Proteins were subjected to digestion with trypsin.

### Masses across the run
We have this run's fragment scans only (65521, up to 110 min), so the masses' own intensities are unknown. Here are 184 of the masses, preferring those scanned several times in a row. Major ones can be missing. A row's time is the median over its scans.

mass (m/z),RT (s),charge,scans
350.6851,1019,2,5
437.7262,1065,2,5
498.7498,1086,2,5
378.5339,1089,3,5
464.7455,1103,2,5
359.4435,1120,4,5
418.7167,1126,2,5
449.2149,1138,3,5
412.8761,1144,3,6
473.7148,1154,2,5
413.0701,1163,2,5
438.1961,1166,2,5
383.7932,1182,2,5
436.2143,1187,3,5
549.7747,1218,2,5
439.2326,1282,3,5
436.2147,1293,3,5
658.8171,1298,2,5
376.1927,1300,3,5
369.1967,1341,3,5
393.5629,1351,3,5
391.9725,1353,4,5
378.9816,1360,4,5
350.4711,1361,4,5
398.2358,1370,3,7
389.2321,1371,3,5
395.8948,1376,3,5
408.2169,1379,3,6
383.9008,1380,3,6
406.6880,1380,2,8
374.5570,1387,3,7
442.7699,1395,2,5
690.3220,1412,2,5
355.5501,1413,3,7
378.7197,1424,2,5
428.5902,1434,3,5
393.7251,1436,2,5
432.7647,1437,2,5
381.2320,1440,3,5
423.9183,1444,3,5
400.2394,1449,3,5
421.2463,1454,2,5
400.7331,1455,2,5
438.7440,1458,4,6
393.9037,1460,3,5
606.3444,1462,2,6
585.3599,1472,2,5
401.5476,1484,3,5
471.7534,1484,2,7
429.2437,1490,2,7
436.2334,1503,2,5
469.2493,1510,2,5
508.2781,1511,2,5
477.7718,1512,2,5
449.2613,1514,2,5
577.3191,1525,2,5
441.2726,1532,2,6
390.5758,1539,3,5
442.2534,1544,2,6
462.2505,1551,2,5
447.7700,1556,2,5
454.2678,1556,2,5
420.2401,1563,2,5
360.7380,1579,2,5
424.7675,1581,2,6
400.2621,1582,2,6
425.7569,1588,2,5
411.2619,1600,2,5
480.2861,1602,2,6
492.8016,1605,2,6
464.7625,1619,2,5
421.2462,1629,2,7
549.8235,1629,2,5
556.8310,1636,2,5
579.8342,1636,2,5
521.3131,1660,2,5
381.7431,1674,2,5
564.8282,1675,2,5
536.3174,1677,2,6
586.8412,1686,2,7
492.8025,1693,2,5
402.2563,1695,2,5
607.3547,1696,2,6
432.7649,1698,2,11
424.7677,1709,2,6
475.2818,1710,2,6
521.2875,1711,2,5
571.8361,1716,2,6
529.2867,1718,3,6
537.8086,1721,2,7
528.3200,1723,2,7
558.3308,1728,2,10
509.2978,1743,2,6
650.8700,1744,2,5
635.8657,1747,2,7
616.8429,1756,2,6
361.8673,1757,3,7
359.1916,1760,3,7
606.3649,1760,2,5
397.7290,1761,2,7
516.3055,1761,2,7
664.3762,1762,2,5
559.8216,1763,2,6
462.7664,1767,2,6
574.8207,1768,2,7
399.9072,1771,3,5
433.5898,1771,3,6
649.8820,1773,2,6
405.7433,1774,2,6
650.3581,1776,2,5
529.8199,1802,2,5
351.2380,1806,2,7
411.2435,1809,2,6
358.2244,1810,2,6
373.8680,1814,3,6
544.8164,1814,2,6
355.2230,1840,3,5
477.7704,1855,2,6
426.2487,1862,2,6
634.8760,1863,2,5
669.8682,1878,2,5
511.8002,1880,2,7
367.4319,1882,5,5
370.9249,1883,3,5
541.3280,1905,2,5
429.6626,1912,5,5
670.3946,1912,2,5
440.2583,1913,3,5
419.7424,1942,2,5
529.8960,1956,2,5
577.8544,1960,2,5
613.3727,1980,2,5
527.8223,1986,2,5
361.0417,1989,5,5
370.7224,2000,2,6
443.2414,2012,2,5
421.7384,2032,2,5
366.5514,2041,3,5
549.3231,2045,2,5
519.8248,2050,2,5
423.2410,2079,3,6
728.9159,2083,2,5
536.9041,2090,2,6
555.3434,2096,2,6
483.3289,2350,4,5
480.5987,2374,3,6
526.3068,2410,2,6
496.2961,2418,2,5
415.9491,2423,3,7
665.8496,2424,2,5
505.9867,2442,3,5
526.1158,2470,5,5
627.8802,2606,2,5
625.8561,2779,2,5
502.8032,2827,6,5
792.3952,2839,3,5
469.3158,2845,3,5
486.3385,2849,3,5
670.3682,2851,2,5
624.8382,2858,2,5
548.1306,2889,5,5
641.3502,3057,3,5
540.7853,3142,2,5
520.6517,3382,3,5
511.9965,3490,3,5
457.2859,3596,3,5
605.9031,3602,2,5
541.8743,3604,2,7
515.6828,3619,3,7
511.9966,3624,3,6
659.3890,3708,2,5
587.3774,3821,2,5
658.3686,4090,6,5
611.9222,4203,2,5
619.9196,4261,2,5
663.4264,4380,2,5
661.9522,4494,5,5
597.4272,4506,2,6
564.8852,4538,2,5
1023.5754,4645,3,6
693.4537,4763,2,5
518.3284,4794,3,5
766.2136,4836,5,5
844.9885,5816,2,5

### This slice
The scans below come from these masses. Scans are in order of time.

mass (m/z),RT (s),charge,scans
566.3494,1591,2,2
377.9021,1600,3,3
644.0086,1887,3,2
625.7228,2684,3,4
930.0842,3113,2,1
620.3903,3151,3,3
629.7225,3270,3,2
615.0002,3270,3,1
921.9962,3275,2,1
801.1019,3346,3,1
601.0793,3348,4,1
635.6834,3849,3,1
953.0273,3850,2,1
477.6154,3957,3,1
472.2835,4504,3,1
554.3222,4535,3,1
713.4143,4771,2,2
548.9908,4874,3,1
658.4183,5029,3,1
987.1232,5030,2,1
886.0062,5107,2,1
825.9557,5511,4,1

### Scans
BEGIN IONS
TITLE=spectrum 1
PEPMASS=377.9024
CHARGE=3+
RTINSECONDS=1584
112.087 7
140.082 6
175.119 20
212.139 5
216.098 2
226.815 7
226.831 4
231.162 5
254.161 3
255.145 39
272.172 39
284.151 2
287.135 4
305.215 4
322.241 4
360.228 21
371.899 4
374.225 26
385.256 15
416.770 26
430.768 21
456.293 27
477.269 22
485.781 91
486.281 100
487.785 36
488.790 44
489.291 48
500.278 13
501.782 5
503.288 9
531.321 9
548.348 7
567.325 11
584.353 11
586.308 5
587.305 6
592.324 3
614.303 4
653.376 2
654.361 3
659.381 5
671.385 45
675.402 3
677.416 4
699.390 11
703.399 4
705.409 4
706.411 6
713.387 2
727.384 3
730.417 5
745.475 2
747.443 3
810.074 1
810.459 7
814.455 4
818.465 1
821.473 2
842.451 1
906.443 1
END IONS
Sequences that fit:
* (tmtpro)-RSQAIPR | high, 99%
Assigned peaks: y1 = 175.119 | y2 = 272.172 | y3 = 385.256 | y4 = 456.293 | y5 = 584.353 | y6 = 671.385 | b1^2+ = 231.162 | b2 = 548.348 | b4 = 747.443 | b4^2+ = 374.225 | b5^2+ = 430.768 | y2-18 = 254.161 | y2-17 = 255.145 | y5-17 = 567.325 | y6-18 = 653.376 | y6-17 = 654.361 | b2-17 = 531.321 | b3-17 = 659.381 | b4-17 = 730.417 | precursor-18^3+ = 371.899 | SQA internal = 287.135 | R-17 immonium = 112.087 | tag ion = 305.215

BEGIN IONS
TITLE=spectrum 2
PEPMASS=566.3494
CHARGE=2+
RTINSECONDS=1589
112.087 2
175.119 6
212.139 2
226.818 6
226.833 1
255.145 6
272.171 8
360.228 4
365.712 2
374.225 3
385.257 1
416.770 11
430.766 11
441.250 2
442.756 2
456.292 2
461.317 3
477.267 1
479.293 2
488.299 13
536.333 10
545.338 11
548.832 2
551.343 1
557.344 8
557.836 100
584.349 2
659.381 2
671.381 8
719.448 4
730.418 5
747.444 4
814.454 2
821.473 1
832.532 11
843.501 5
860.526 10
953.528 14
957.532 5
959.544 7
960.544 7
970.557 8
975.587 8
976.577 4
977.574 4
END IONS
Same neutral mass as scan 1, in a different charge state and at about the same time. Shared peaks include that scan's b4^2+, b5^2+, y1, y2, y3, y4, y5 and y6.
Sequences that fit:
* (tmtpro)-RSQAIPR | high, 99%
Assigned peaks: y1 = 175.119 | y2 = 272.171 | y3 = 385.257 | y4 = 456.292 | y5 = 584.349 | y6 = 671.381 | b1 = 461.317 | b4 = 747.444 | b4^2+ = 374.225 | b5 = 860.526 | b5^2+ = 430.766 | b6^2+ = 479.293 | y2-17 = 255.145 | b3-17 = 659.381 | b4-17 = 730.418 | b4-17^2+ = 365.712 | b5-17 = 843.501 | a4 = 719.448 | a5 = 832.532 | precursor-18^2+ = 557.344 | precursor-17^2+ = 557.836 | R-17 immonium = 112.087

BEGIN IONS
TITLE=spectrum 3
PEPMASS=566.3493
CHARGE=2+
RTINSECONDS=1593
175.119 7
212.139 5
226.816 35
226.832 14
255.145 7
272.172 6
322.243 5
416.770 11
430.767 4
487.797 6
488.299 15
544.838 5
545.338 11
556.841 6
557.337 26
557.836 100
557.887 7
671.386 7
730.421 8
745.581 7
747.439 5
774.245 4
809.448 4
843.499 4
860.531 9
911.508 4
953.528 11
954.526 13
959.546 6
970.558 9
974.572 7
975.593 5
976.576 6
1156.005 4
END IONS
The same precursor as scan 2 and at about the same time. The peaks in common include scan 2's b4, b5, b5^2+, y1, y2 and y6.
Sequences that fit:
* (tmtpro)-RSQAIPR | fairly high, 90%
Assigned peaks: y1 = 175.119 | y2 = 272.172 | y6 = 671.386 | b4 = 747.439 | b5 = 860.531 | b5^2+ = 430.767 | y2-17 = 255.145 | b4-17 = 730.421 | b5-17 = 843.499 | precursor-18^2+ = 557.337 | precursor-17^2+ = 557.836

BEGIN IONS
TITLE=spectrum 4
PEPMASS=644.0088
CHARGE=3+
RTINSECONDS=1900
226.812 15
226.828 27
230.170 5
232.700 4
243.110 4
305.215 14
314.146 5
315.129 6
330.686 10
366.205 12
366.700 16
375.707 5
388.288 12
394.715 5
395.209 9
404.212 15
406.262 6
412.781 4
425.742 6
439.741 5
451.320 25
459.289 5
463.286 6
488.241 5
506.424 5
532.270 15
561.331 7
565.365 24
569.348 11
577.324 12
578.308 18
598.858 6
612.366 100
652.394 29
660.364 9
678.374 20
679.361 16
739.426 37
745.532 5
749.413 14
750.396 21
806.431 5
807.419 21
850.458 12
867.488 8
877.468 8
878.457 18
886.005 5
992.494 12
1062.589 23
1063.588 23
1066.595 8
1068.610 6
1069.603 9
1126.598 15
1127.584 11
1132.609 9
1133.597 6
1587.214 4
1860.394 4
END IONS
Sequences that fit:
* (tmtpro)-TGN(deam)TAGANAQSSNK(tmtpro) | low, 50%
* (tmtpro)-TGNTAGAN(deam)AQSSNK(tmtpro) | very low, 10%
Too few site-determining ions to place the modification firmly.
Assigned peaks (top candidate): y1 = 451.320 | y2 = 565.365 | y3 = 652.394 | y4 = 739.426 | y5 = 867.488 | b1 = 406.262 | b2 = 463.286 | b3 = 578.308 | b4 = 679.361 | b5 = 750.396 | b6 = 807.419 | b7 = 878.457 | b8 = 992.494 | y5-17 = 850.458 | GAN internal = 243.110 | NAQ internal = 314.146 | tag ion = 305.215

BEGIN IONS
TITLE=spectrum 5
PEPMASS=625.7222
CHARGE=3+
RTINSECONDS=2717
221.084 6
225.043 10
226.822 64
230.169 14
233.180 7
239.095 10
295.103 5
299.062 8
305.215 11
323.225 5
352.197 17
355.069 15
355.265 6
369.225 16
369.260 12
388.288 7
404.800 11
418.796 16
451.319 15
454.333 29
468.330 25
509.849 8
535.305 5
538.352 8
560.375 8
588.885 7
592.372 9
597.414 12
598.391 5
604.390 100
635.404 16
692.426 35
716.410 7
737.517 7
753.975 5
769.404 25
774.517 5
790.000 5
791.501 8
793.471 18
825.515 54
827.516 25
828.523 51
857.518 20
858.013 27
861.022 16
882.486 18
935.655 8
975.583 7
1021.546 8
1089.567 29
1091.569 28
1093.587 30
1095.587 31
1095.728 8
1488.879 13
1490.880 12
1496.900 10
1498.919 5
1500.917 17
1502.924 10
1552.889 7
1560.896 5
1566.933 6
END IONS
Sequences that fit:
* (tmtpro)-K(tmtpro)VVM(ox)TGPSK(tmtpro) | high, 99%
Assigned peaks: y1 = 451.319 | y2 = 538.352 | y3 = 635.404 | y4 = 692.426 | y5 = 793.471 | b1 = 737.517 | b1^2+ = 369.260 | b2^2+ = 418.796 | b3 = 935.655 | b3^2+ = 468.330 | b5^2+ = 592.372 | y7-64 = 975.583 | precursor-64^3+ = 604.390 | tag ion = 305.215

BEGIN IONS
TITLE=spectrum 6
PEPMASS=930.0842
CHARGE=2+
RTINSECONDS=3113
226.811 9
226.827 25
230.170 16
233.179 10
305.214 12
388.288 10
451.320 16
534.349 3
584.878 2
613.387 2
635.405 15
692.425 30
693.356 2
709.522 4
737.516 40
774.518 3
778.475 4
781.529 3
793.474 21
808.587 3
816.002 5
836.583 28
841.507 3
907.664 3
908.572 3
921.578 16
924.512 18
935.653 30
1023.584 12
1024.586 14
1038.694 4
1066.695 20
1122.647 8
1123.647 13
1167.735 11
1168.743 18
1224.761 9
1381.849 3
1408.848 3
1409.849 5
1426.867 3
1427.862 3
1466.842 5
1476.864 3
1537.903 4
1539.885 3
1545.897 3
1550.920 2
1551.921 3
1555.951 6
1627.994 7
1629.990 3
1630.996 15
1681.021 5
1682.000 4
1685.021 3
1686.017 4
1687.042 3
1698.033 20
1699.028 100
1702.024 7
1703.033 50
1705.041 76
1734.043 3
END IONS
Compared with scan 5, the neutral mass is about 15.99 Da lighter. Recurring here: scan 5's b1, b3, y1, y3, y4 and y5.
Sequences that fit:
* (tmtpro)-K(tmtpro)VVMTGPSK(tmtpro) | high, 99%
Assigned peaks: y1 = 451.320 | y3 = 635.405 | y4 = 692.425 | y5 = 793.474 | y6 = 924.512 | y7 = 1023.584 | y8 = 1122.647 | b1 = 737.516 | b2 = 836.583 | b3 = 935.653 | b4 = 1066.695 | b5 = 1167.735 | b6 = 1224.761 | b8 = 1408.848 | a1 = 709.522 | a2 = 808.587 | a3 = 907.664 | a4 = 1038.694 | precursor-17^2+ = 921.578 | tag ion = 305.214 | y7 isotope = 1024.586

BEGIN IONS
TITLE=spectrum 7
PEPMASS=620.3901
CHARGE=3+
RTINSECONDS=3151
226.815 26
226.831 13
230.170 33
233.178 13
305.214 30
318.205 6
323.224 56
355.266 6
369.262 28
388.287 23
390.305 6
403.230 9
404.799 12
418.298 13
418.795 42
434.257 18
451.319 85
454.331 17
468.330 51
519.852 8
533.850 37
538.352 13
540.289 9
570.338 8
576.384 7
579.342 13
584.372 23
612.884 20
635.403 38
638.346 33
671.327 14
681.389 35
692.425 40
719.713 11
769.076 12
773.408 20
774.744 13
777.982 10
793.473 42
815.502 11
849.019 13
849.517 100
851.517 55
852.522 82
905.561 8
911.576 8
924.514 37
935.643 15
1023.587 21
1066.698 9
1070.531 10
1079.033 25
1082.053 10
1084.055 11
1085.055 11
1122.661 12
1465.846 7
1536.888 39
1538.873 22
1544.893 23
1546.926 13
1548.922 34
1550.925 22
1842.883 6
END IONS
The same neutral mass as scan 6, in a different charge state. The peaks in common include scan 6's b3, b4, y1, y3, y4, y5, y6 and y7.
Sequences that fit:
* (tmtpro)-K(tmtpro)VVMTGPSK(tmtpro) | high, 99%
Assigned peaks: y1 = 451.319 | y2 = 538.352 | y3 = 635.403 | y3^2+ = 318.205 | y4 = 692.425 | y5 = 793.473 | y6 = 924.514 | y7 = 1023.587 | b1^2+ = 369.262 | b2^2+ = 418.795 | b3 = 935.643 | b3^2+ = 468.330 | b4 = 1066.698 | b4^2+ = 533.850 | b5^2+ = 584.372 | b6^2+ = 612.884 | tag ion = 305.214

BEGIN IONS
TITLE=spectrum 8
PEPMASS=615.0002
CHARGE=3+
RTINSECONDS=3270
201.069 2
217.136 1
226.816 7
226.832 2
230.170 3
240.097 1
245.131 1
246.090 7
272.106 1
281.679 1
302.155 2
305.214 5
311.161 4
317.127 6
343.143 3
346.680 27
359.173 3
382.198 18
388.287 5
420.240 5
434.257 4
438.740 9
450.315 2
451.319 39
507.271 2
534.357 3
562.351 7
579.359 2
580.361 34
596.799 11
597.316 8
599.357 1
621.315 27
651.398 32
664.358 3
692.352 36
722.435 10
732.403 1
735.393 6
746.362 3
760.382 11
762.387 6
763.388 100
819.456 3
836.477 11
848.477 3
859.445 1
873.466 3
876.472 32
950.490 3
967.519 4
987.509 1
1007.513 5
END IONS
Sequences that fit:
* (tmtpro)-DSNAAIMNAAEK(tmtpro) | high, 99%
Assigned peaks: y1 = 451.319 | y2 = 580.361 | y3 = 651.398 | y4 = 722.435 | y5 = 836.477 | y6 = 967.519 | b1 = 420.240 | b2 = 507.271 | b3 = 621.315 | b4 = 692.352 | b5 = 763.388 | b6 = 876.472 | b7 = 1007.513 | y2-18 = 562.351 | y2-18^2+ = 281.679 | y5-17 = 819.456 | y6-17 = 950.490 | b5-17 = 746.362 | b6-17 = 859.445 | a4 = 664.358 | a5 = 735.393 | a6 = 848.477 | IM-28 internal = 217.136 | IM internal = 245.131 | MN internal = 246.090 | MNA internal = 317.127 | IMN internal = 359.173 | tag ion = 305.214

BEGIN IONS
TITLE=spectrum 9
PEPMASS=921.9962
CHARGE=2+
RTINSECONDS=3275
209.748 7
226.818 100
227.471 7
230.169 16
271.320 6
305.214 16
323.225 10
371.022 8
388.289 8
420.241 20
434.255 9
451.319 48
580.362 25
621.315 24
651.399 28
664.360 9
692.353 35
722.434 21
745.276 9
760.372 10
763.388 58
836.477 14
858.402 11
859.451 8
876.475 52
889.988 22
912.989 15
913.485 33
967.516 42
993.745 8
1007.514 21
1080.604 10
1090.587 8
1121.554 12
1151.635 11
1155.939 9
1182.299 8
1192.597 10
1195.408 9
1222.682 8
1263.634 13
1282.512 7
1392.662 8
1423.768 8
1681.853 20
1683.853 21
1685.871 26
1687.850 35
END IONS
The same neutral mass as scan 8, at another charge and at about the same time. The peaks in common include that scan's b6, b7, y1, y2, y3, y4, y5 and y6.
Sequences that fit:
* (tmtpro)-DSNAAIMNAAEK(tmtpro) | high, 99%
Assigned peaks: y1 = 451.319 | y2 = 580.362 | y3 = 651.399 | y4 = 722.434 | y5 = 836.477 | y6 = 967.516 | y7 = 1080.604 | y8 = 1151.635 | y9 = 1222.682 | y11 = 1423.768 | b1 = 420.241 | b3 = 621.315 | b4 = 692.353 | b5 = 763.388 | b6 = 876.475 | b7 = 1007.514 | b8 = 1121.554 | b9 = 1192.597 | b10 = 1263.634 | b11 = 1392.662 | b6-17 = 859.451 | a4 = 664.360 | precursor-18^2+ = 912.989 | precursor-17^2+ = 913.485 | tag ion = 305.214

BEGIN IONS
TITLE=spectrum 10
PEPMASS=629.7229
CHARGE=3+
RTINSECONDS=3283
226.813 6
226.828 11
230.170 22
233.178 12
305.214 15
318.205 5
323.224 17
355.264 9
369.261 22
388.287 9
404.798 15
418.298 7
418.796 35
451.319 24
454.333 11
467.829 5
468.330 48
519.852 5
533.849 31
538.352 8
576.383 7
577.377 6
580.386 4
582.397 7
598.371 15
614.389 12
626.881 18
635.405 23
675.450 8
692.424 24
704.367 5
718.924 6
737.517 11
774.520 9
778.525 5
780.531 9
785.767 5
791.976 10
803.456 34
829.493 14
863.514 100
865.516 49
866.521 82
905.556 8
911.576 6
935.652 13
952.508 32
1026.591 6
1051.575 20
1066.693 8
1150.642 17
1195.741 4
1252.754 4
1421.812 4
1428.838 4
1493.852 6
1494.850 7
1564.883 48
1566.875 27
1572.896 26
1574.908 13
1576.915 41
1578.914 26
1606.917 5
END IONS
Relative to scan 6, the neutral mass is about 27.99 Da heavier. The peaks in common include that scan's b1, b3, b4, y1, y3 and y4. Moved by the same mass: that scan's b5 to 1195.741, b6 to 1252.754, y6 to 952.508, y7 to 1051.575, y8 to 1150.642.
Sequences that fit:
* (tmtpro)-K(tmtpro)VVMT(fo)GPSK(tmtpro) | fairly high, 90%
Assigned peaks: y1 = 451.319 | y2 = 538.352 | y3 = 635.405 | y3^2+ = 318.205 | y4 = 692.424 | y6 = 952.508 | y7 = 1051.575 | y8 = 1150.642 | b1 = 737.517 | b1^2+ = 369.261 | b2^2+ = 418.796 | b3 = 935.652 | b3^2+ = 468.330 | b4 = 1066.693 | b4^2+ = 533.849 | b5 = 1195.741 | b5^2+ = 598.371 | b6 = 1252.754 | b6^2+ = 626.881 | b8^2+ = 718.924 | y5-18 = 803.456 | tag ion = 305.214

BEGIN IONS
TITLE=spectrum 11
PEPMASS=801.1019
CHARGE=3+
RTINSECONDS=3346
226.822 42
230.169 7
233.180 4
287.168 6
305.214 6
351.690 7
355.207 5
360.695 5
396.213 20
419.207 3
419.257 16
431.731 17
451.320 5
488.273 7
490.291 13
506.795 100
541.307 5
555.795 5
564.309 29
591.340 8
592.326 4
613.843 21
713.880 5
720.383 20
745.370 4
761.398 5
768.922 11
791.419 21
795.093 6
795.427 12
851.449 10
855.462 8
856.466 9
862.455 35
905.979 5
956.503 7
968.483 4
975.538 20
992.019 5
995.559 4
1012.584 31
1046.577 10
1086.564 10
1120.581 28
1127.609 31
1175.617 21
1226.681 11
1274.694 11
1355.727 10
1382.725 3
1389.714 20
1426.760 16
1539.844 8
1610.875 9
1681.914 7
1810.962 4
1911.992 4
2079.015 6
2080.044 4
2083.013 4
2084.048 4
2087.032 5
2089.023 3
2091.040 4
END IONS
Sequences that fit:
* (tmtpro)-NATEAALAEVN(deam)NQYK(tmtpro)R | high, 99%
Assigned peaks: y5 = 1012.584 | y5^2+ = 506.795 | y6 = 1127.609 | y6^2+ = 564.309 | y7 = 1226.681 | y7^2+ = 613.843 | y8 = 1355.727 | y9 = 1426.760 | y9^2+ = 713.880 | y10 = 1539.844 | y11 = 1610.875 | y12 = 1681.914 | y13 = 1810.962 | y13^2+ = 905.979 | y14 = 1911.992 | y14^2+ = 956.503 | y15^2+ = 992.019 | b1 = 419.257 | b2 = 490.291 | b3 = 591.340 | b4 = 720.383 | b5 = 791.419 | b6 = 862.455 | b7 = 975.538 | b8 = 1046.577 | b9 = 1175.617 | b10 = 1274.694 | b11 = 1389.714 | y5-17 = 995.559 | y6-17^2+ = 555.795 | precursor-18^3+ = 795.093 | precursor-17^3+ = 795.427 | tag ion = 305.214

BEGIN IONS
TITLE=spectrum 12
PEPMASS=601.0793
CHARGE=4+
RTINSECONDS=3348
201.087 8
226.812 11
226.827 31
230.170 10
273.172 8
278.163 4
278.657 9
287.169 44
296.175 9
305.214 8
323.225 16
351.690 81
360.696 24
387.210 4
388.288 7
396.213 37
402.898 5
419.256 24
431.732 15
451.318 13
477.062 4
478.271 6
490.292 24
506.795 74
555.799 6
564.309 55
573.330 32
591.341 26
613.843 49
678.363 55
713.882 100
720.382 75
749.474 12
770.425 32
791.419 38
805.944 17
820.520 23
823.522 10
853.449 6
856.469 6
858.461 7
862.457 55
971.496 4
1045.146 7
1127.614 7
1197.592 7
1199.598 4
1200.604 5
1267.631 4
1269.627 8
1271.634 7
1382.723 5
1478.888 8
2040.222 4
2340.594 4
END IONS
The same neutral mass as scan 11, at another charge and at about the same time. Shared peaks include that scan's b4, b5, b6, y5^2+, y6, y6^2+, y7^2+ and y9^2+.
Sequences that fit:
* (tmtpro)-NATEAALAEVN(deam)NQYK(tmtpro)R | fairly high, 90%
* (tmtpro)-NATEAALAEVNN(deam)QYK(tmtpro)R | very low, 5%
Too few site-determining ions to place the modification firmly.
Assigned peaks (top candidate): y5^2+ = 506.795 | y6 = 1127.614 | y6^2+ = 564.309 | y7^2+ = 613.843 | y8^2+ = 678.363 | y9^2+ = 713.882 | y10^2+ = 770.425 | y11^2+ = 805.944 | b1 = 419.256 | b2 = 490.292 | b3 = 591.341 | b4 = 720.382 | b5 = 791.419 | b6 = 862.457 | y6-17^2+ = 555.799 | b3-18 = 573.330 | EA internal = 201.087 | tag ion = 305.214

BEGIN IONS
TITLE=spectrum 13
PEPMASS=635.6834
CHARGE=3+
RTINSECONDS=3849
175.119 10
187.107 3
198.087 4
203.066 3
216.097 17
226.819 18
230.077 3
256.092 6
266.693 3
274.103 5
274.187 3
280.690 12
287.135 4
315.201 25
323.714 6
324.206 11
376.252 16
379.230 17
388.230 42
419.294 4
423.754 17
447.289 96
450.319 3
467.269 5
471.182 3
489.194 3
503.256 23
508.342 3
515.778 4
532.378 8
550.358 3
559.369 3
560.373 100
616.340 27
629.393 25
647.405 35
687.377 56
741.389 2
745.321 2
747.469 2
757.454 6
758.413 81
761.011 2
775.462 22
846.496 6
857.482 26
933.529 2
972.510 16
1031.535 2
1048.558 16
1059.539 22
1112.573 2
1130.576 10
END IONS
Sequences that fit:
* (tmtpro)-AAISQASDVAALDNVR | high, 99%
Assigned peaks: y1 = 175.119 | y2 = 274.187 | y3 = 388.230 | y4 = 503.256 | y5 = 616.340 | y6 = 687.377 | y7 = 758.413 | y8 = 857.482 | y9 = 972.510 | y10 = 1059.539 | y11 = 1130.576 | b1 = 376.252 | b2 = 447.289 | b3 = 560.373 | b4 = 647.405 | b5 = 775.462 | b6 = 846.496 | b7 = 933.529 | b8 = 1048.558 | y7-17 = 741.389 | y11-18 = 1112.573 | b4-18 = 629.393 | b5-18 = 757.454 | b8-17 = 1031.535 | a2 = 419.294 | a3 = 532.378 | a5 = 747.469 | SQ-18 internal = 198.087 | SD internal = 203.066 | SQ internal = 216.097 | DN internal = 230.077 | ASD-18 internal = 256.092 | ASD internal = 274.103 | SQA internal = 287.135

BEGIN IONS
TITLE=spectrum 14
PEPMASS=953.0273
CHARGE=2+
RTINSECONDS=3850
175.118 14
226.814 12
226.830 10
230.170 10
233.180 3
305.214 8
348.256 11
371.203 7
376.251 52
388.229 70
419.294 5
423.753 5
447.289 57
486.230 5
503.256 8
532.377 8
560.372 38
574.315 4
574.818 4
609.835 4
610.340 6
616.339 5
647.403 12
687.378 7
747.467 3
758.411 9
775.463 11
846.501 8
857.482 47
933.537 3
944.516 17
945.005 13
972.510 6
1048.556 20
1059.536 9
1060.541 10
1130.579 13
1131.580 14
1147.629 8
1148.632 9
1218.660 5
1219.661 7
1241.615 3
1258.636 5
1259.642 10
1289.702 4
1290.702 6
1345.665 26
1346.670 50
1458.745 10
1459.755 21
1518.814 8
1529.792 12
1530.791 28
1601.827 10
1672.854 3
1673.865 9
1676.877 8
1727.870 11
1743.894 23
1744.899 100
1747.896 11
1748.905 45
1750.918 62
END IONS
The same neutral mass as scan 13, at another charge and at about the same time. The peaks in common include scan 13's y4, y5, y6, y7, y8, y9, y10 and y11.
Sequences that fit:
* (tmtpro)-AAISQASDVAALDNVR | fairly high, 90%
Assigned peaks: y1 = 175.118 | y3 = 388.229 | y4 = 503.256 | y5 = 616.339 | y6 = 687.378 | y7 = 758.411 | y8 = 857.482 | y9 = 972.510 | y10 = 1059.536 | y11 = 1130.579 | y12 = 1258.636 | y13 = 1345.665 | y14 = 1458.745 | y15 = 1529.792 | b1 = 376.251 | b2 = 447.289 | b3 = 560.372 | b4 = 647.403 | b5 = 775.463 | b6 = 846.501 | b7 = 933.537 | b8 = 1048.556 | b9 = 1147.629 | b10 = 1218.660 | b11 = 1289.702 | y3-17 = 371.203 | y4-17 = 486.230 | y12-17 = 1241.615 | a1 = 348.256 | a2 = 419.294 | a3 = 532.377 | a5 = 747.467 | precursor-17^2+ = 944.516 | tag ion = 305.214 | y10 isotope = 1060.541 | y11 isotope = 1131.580 | b9 isotope = 1148.632 | b10 isotope = 1219.661

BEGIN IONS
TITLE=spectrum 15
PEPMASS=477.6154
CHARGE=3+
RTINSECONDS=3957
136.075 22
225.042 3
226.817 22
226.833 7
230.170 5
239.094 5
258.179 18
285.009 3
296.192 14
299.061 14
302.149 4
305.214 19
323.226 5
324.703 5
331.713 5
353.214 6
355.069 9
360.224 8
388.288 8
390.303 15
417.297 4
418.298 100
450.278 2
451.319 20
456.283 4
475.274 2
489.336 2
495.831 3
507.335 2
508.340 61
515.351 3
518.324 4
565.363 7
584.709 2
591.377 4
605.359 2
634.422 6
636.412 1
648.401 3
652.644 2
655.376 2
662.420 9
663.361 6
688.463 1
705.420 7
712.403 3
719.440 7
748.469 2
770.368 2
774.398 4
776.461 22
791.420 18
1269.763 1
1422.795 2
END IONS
Sequences that fit:
* (tmtpro)-LPFGGM(ox)GK(tmtpro) | high, 99%
Assigned peaks: y1 = 451.319 | y2 = 508.340 | y3 = 655.376 | y4 = 712.403 | b1 = 418.298 | b2 = 515.351 | b3 = 662.420 | b4 = 719.440 | b5 = 776.461 | y3-64 = 591.377 | y4-64 = 648.401 | y5-64 = 705.420 | a1 = 390.303 | a3 = 634.422 | a5 = 748.469 | precursor-64^3+ = 456.283 | PFG internal = 302.149 | tag ion = 305.214

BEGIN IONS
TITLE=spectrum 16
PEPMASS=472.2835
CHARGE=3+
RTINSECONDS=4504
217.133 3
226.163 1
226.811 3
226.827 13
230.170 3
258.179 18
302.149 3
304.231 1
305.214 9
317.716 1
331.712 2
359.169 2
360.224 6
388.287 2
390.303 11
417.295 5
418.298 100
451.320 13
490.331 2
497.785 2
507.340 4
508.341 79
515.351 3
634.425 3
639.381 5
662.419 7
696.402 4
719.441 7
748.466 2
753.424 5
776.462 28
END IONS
Compared with scan 15, this peptide measures about 16.00 Da lighter. The peaks in common include that scan's b1, b2, b3, b4, b5, y1 and y2. Shifted by that mass: that scan's y3 to 639.381, y4 to 696.402.
Sequences that fit:
* (tmtpro)-LPFGGMGK(tmtpro) | high, 99%
Assigned peaks: y1 = 451.320 | y1^2+ = 226.163 | y2 = 508.341 | y3 = 639.381 | y4 = 696.402 | y5 = 753.424 | b1 = 418.298 | b2 = 515.351 | b3 = 662.419 | b4 = 719.441 | b5 = 776.462 | y2-18 = 490.331 | a1 = 390.303 | a3 = 634.425 | a5 = 748.466 | PFG internal = 302.149 | PFGG internal = 359.169 | tag ion = 305.214

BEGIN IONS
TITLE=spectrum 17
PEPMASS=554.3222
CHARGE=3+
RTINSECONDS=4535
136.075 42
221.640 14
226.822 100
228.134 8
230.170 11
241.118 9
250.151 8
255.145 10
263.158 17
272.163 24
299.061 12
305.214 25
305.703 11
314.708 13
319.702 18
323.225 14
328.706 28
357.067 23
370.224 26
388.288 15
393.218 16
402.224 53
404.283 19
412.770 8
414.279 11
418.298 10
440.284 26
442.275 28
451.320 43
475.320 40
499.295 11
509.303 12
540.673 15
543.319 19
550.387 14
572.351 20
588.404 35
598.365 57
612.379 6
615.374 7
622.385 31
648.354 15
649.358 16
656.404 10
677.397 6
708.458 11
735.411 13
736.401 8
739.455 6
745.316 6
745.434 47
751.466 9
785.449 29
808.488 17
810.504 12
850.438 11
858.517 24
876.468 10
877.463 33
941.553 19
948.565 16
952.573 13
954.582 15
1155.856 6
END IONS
Sequences that fit:
* (tmtpro)-HTLM(ox)LFGGIVPR | high, 99%
Assigned peaks: y6 = 598.365 | y7 = 745.434 | y8 = 858.517 | b1 = 442.275 | b1^2+ = 221.640 | b2 = 543.319 | b2^2+ = 272.163 | b3 = 656.404 | b3^2+ = 328.706 | b4^2+ = 402.224 | y2-17 = 255.145 | y9-64 = 941.553 | b2-18^2+ = 263.158 | b3-18^2+ = 319.702 | b4-18^2+ = 393.218 | a1 = 414.279 | GGI internal = 228.134 | tag ion = 305.214

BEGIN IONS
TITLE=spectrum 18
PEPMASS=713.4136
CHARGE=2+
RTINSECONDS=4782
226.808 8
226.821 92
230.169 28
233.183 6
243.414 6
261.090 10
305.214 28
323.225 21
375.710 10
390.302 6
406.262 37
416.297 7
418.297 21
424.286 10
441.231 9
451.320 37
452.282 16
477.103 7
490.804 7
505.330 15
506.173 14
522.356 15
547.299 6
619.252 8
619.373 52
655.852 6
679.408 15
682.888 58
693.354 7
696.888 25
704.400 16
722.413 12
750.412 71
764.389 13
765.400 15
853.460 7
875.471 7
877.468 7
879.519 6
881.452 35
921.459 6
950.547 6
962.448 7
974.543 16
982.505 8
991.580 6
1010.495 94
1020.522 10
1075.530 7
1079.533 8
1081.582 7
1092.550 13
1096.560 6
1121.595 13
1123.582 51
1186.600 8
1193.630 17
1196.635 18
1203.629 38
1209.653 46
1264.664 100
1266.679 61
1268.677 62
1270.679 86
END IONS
Sequences that fit:
* (tmtpro)-FVQISAMGLR | fairly high, 90%
Assigned peaks: y5 = 547.299 | y8 = 875.471 | y9 = 974.543 | b1 = 452.282 | b3 = 679.408 | b5 = 879.519 | b6 = 950.547 | b7 = 1081.582 | b8-17 = 1121.595 | a1 = 424.286 | precursor-18^2+ = 704.400 | tag ion = 305.214

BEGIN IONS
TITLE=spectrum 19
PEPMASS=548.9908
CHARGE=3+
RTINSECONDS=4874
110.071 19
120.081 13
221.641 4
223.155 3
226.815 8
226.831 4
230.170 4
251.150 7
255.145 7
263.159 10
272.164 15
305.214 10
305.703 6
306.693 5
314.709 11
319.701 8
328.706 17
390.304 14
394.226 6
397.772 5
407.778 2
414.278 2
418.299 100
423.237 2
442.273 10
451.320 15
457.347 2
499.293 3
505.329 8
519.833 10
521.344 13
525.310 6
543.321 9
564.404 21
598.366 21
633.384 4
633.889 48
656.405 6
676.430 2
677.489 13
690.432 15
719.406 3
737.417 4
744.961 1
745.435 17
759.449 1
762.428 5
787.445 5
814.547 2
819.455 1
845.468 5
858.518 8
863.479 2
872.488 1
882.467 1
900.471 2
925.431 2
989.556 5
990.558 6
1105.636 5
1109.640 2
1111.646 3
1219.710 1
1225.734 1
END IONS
Relative to scan 17, this peptide measures about 15.99 Da lighter. The peaks in common include scan 17's b1^2+, b2, b2^2+, b3, b3^2+, y6, y7 and y8. Shifted by that mass, divided by the ion's charge: scan 17's b4^2+ to 394.226.
Sequences that fit:
* (tmtpro)-HTLMLFGGIVPR | high, 99%
Assigned peaks: y6 = 598.366 | y7 = 745.435 | y8 = 858.518 | y9 = 989.556 | b1 = 442.273 | b1^2+ = 221.641 | b2 = 543.321 | b2^2+ = 272.164 | b3 = 656.405 | b3^2+ = 328.706 | b4 = 787.445 | b4^2+ = 394.226 | y2-17 = 255.145 | b2-18 = 525.310 | b2-18^2+ = 263.159 | b3-18^2+ = 319.701 | a1 = 414.278 | a4 = 759.449 | H immonium = 110.071 | F immonium = 120.081 | tag ion = 305.214 | y9 isotope = 990.558

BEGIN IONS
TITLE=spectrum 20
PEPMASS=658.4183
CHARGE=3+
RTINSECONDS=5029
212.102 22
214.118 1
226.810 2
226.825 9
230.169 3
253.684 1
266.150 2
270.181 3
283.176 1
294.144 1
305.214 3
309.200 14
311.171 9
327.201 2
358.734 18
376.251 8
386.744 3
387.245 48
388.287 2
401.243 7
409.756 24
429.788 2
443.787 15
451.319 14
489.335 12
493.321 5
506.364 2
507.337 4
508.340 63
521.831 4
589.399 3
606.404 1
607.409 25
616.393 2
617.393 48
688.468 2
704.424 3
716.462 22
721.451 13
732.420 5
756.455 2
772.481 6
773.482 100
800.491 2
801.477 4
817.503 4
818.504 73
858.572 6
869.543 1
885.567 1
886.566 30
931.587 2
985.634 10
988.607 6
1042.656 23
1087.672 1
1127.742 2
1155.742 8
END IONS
Sequences that fit:
* (tmtpro)-ALQVGIVGLPNVGK(tmtpro) | high, 99%
Assigned peaks: y1 = 451.319 | y2 = 508.340 | y3 = 607.409 | y4 = 721.451 | y5 = 818.504 | y5^2+ = 409.756 | y6 = 931.587 | y7 = 988.607 | y8 = 1087.672 | b1 = 376.251 | b2 = 489.335 | b3 = 617.393 | b4 = 716.462 | b5 = 773.482 | b6 = 886.566 | b7 = 985.634 | b8 = 1042.656 | b9 = 1155.742 | y4-17 = 704.424 | y5-17 = 801.477 | y5-17^2+ = 401.243 | b5-17 = 756.455 | b6-17 = 869.543 | a3 = 589.399 | a4 = 688.468 | a6 = 858.572 | a9 = 1127.742 | PN internal = 212.102 | NV internal = 214.118 | VGI internal = 270.181 | PNV internal = 311.171 | GIVG internal = 327.201 | tag ion = 305.214

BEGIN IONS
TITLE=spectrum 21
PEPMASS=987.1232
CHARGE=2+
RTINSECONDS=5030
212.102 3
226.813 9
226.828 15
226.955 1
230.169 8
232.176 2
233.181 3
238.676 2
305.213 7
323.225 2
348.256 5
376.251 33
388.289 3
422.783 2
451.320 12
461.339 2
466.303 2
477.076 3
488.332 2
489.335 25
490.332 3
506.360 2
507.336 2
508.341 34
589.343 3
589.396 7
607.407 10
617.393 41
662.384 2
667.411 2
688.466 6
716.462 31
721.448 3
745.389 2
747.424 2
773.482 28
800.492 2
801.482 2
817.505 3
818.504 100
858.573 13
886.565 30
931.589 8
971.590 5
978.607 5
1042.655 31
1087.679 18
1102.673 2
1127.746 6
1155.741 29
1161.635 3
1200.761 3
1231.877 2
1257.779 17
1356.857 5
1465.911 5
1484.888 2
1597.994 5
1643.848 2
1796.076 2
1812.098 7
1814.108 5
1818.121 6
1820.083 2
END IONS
Same neutral mass as scan 20, at another charge and at about the same time. Recurring here: scan 20's b9, y1, y2, y3, y4, y5, y6 and y8.
Sequences that fit:
* (tmtpro)-ALQVGIVGLPNVGK(tmtpro) | high, 99%
Assigned peaks: y1 = 451.320 | y2 = 508.341 | y3 = 607.407 | y4 = 721.448 | y5 = 818.504 | y6 = 931.589 | y8 = 1087.679 | y9 = 1200.761 | y10 = 1257.779 | y11 = 1356.857 | y13 = 1597.994 | b1 = 376.251 | b2 = 489.335 | b3 = 617.393 | b4 = 716.462 | b5 = 773.482 | b6 = 886.565 | b8 = 1042.655 | b9 = 1155.741 | b12 = 1465.911 | y2-18 = 490.332 | y5-17 = 801.482 | y7-17 = 971.590 | a1 = 348.256 | a2 = 461.339 | a3 = 589.396 | a4 = 688.466 | a6 = 858.573 | a9 = 1127.746 | precursor-17^2+ = 978.607 | PN internal = 212.102 | tag ion = 305.213

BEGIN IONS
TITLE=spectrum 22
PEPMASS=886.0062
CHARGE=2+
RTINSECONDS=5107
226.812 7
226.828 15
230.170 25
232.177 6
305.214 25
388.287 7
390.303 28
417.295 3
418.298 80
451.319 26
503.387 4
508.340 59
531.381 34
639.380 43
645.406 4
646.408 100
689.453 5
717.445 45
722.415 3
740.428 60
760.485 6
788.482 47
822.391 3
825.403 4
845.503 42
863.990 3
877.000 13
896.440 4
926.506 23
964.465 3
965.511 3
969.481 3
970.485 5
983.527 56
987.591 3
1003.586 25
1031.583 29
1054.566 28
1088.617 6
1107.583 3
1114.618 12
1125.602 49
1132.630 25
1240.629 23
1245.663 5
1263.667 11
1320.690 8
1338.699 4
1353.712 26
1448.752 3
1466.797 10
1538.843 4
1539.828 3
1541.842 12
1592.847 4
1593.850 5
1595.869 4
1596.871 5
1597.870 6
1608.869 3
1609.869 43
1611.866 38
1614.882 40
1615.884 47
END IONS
Sequences that fit:
* (tmtpro)-LLDAAGWTMGK(tmtpro) | high, 99%
Assigned peaks: y1 = 451.319 | y2 = 508.340 | y3 = 639.380 | y4 = 740.428 | y5 = 926.506 | y6 = 983.527 | y7 = 1054.566 | y8 = 1125.602 | y9 = 1240.629 | y10 = 1353.712 | b1 = 418.298 | b2 = 531.381 | b3 = 646.408 | b4 = 717.445 | b5 = 788.482 | b6 = 845.503 | b7 = 1031.583 | b8 = 1132.630 | b9 = 1263.667 | b10 = 1320.690 | y4-18 = 722.415 | y6-18 = 965.511 | y8-18 = 1107.583 | b8-18 = 1114.618 | b9-18 = 1245.663 | a1 = 390.303 | a2 = 503.387 | a4 = 689.453 | a5 = 760.485 | a7 = 1003.586 | precursor-18^2+ = 877.000 | tag ion = 305.214

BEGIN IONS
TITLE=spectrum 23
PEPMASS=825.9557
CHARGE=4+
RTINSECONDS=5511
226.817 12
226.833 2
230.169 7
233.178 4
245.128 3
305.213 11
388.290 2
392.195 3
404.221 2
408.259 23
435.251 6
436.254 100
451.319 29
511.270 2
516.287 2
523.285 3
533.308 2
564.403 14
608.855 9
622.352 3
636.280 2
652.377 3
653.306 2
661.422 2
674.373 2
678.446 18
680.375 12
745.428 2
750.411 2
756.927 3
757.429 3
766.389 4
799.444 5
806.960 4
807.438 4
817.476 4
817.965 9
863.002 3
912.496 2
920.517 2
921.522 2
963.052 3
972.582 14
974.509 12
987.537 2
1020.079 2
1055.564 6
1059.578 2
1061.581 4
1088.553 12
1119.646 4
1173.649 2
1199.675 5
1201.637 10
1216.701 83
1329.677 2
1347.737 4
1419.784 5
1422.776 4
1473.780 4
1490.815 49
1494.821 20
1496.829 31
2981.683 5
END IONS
Sequences that fit:
* (tmtpro)-AM(ox)VQGITQNNAQIVFEALMSNLRK(tmtpro) | fairly high, 90%
Assigned peaks: y1 = 451.319 | y10^2+ = 756.927 | y12^2+ = 863.002 | b2 = 523.285 | b3 = 622.352 | b4 = 750.411 | b5 = 807.438 | b6 = 920.517 | tag ion = 305.213 | y10^2+ isotope = 757.429
Probably mixed in: (tmtpro)-MPFFFNLK(tmtpro) (2+, m/z 826.48): b2 = 533.308 | y2 = 564.403 | y3 = 678.446 | b3 = 680.375 | y5 = 972.582 | b5 = 974.509 | b6 = 1088.553 | y6 = 1119.646 | b7 = 1201.637 | y7 = 1216.701

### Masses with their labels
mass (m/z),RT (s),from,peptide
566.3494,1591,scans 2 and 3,(tmtpro)-RSQAIPR
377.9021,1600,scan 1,(tmtpro)-RSQAIPR
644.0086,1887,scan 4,(tmtpro)-TGN(deam)TAGANAQSSNK(tmtpro) (only a guess)
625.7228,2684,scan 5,(tmtpro)-K(tmtpro)VVM(ox)TGPSK(tmtpro)
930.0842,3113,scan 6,(tmtpro)-K(tmtpro)VVMTGPSK(tmtpro)
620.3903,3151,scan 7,(tmtpro)-K(tmtpro)VVMTGPSK(tmtpro)
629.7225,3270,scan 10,(tmtpro)-K(tmtpro)VVMT(fo)GPSK(tmtpro)
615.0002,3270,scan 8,(tmtpro)-DSNAAIMNAAEK(tmtpro)
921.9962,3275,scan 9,(tmtpro)-DSNAAIMNAAEK(tmtpro)
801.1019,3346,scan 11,(tmtpro)-NATEAALAEVN(deam)NQYK(tmtpro)R
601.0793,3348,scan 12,(tmtpro)-NATEAALAEVN(deam)NQYK(tmtpro)R (site uncertain)
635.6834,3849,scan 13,(tmtpro)-AAISQASDVAALDNVR
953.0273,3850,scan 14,(tmtpro)-AAISQASDVAALDNVR
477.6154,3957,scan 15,(tmtpro)-LPFGGM(ox)GK(tmtpro)
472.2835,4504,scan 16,(tmtpro)-LPFGGMGK(tmtpro)
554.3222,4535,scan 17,(tmtpro)-HTLM(ox)LFGGIVPR
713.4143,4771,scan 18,(tmtpro)-FVQISAMGLR
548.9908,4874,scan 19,(tmtpro)-HTLMLFGGIVPR
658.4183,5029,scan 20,(tmtpro)-ALQVGIVGLPNVGK(tmtpro)
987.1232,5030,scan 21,(tmtpro)-ALQVGIVGLPNVGK(tmtpro)
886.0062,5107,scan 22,(tmtpro)-LLDAAGWTMGK(tmtpro)
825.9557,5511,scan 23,(tmtpro)-AM(ox)VQGITQNNAQIVFEALMSNLRK(tmtpro)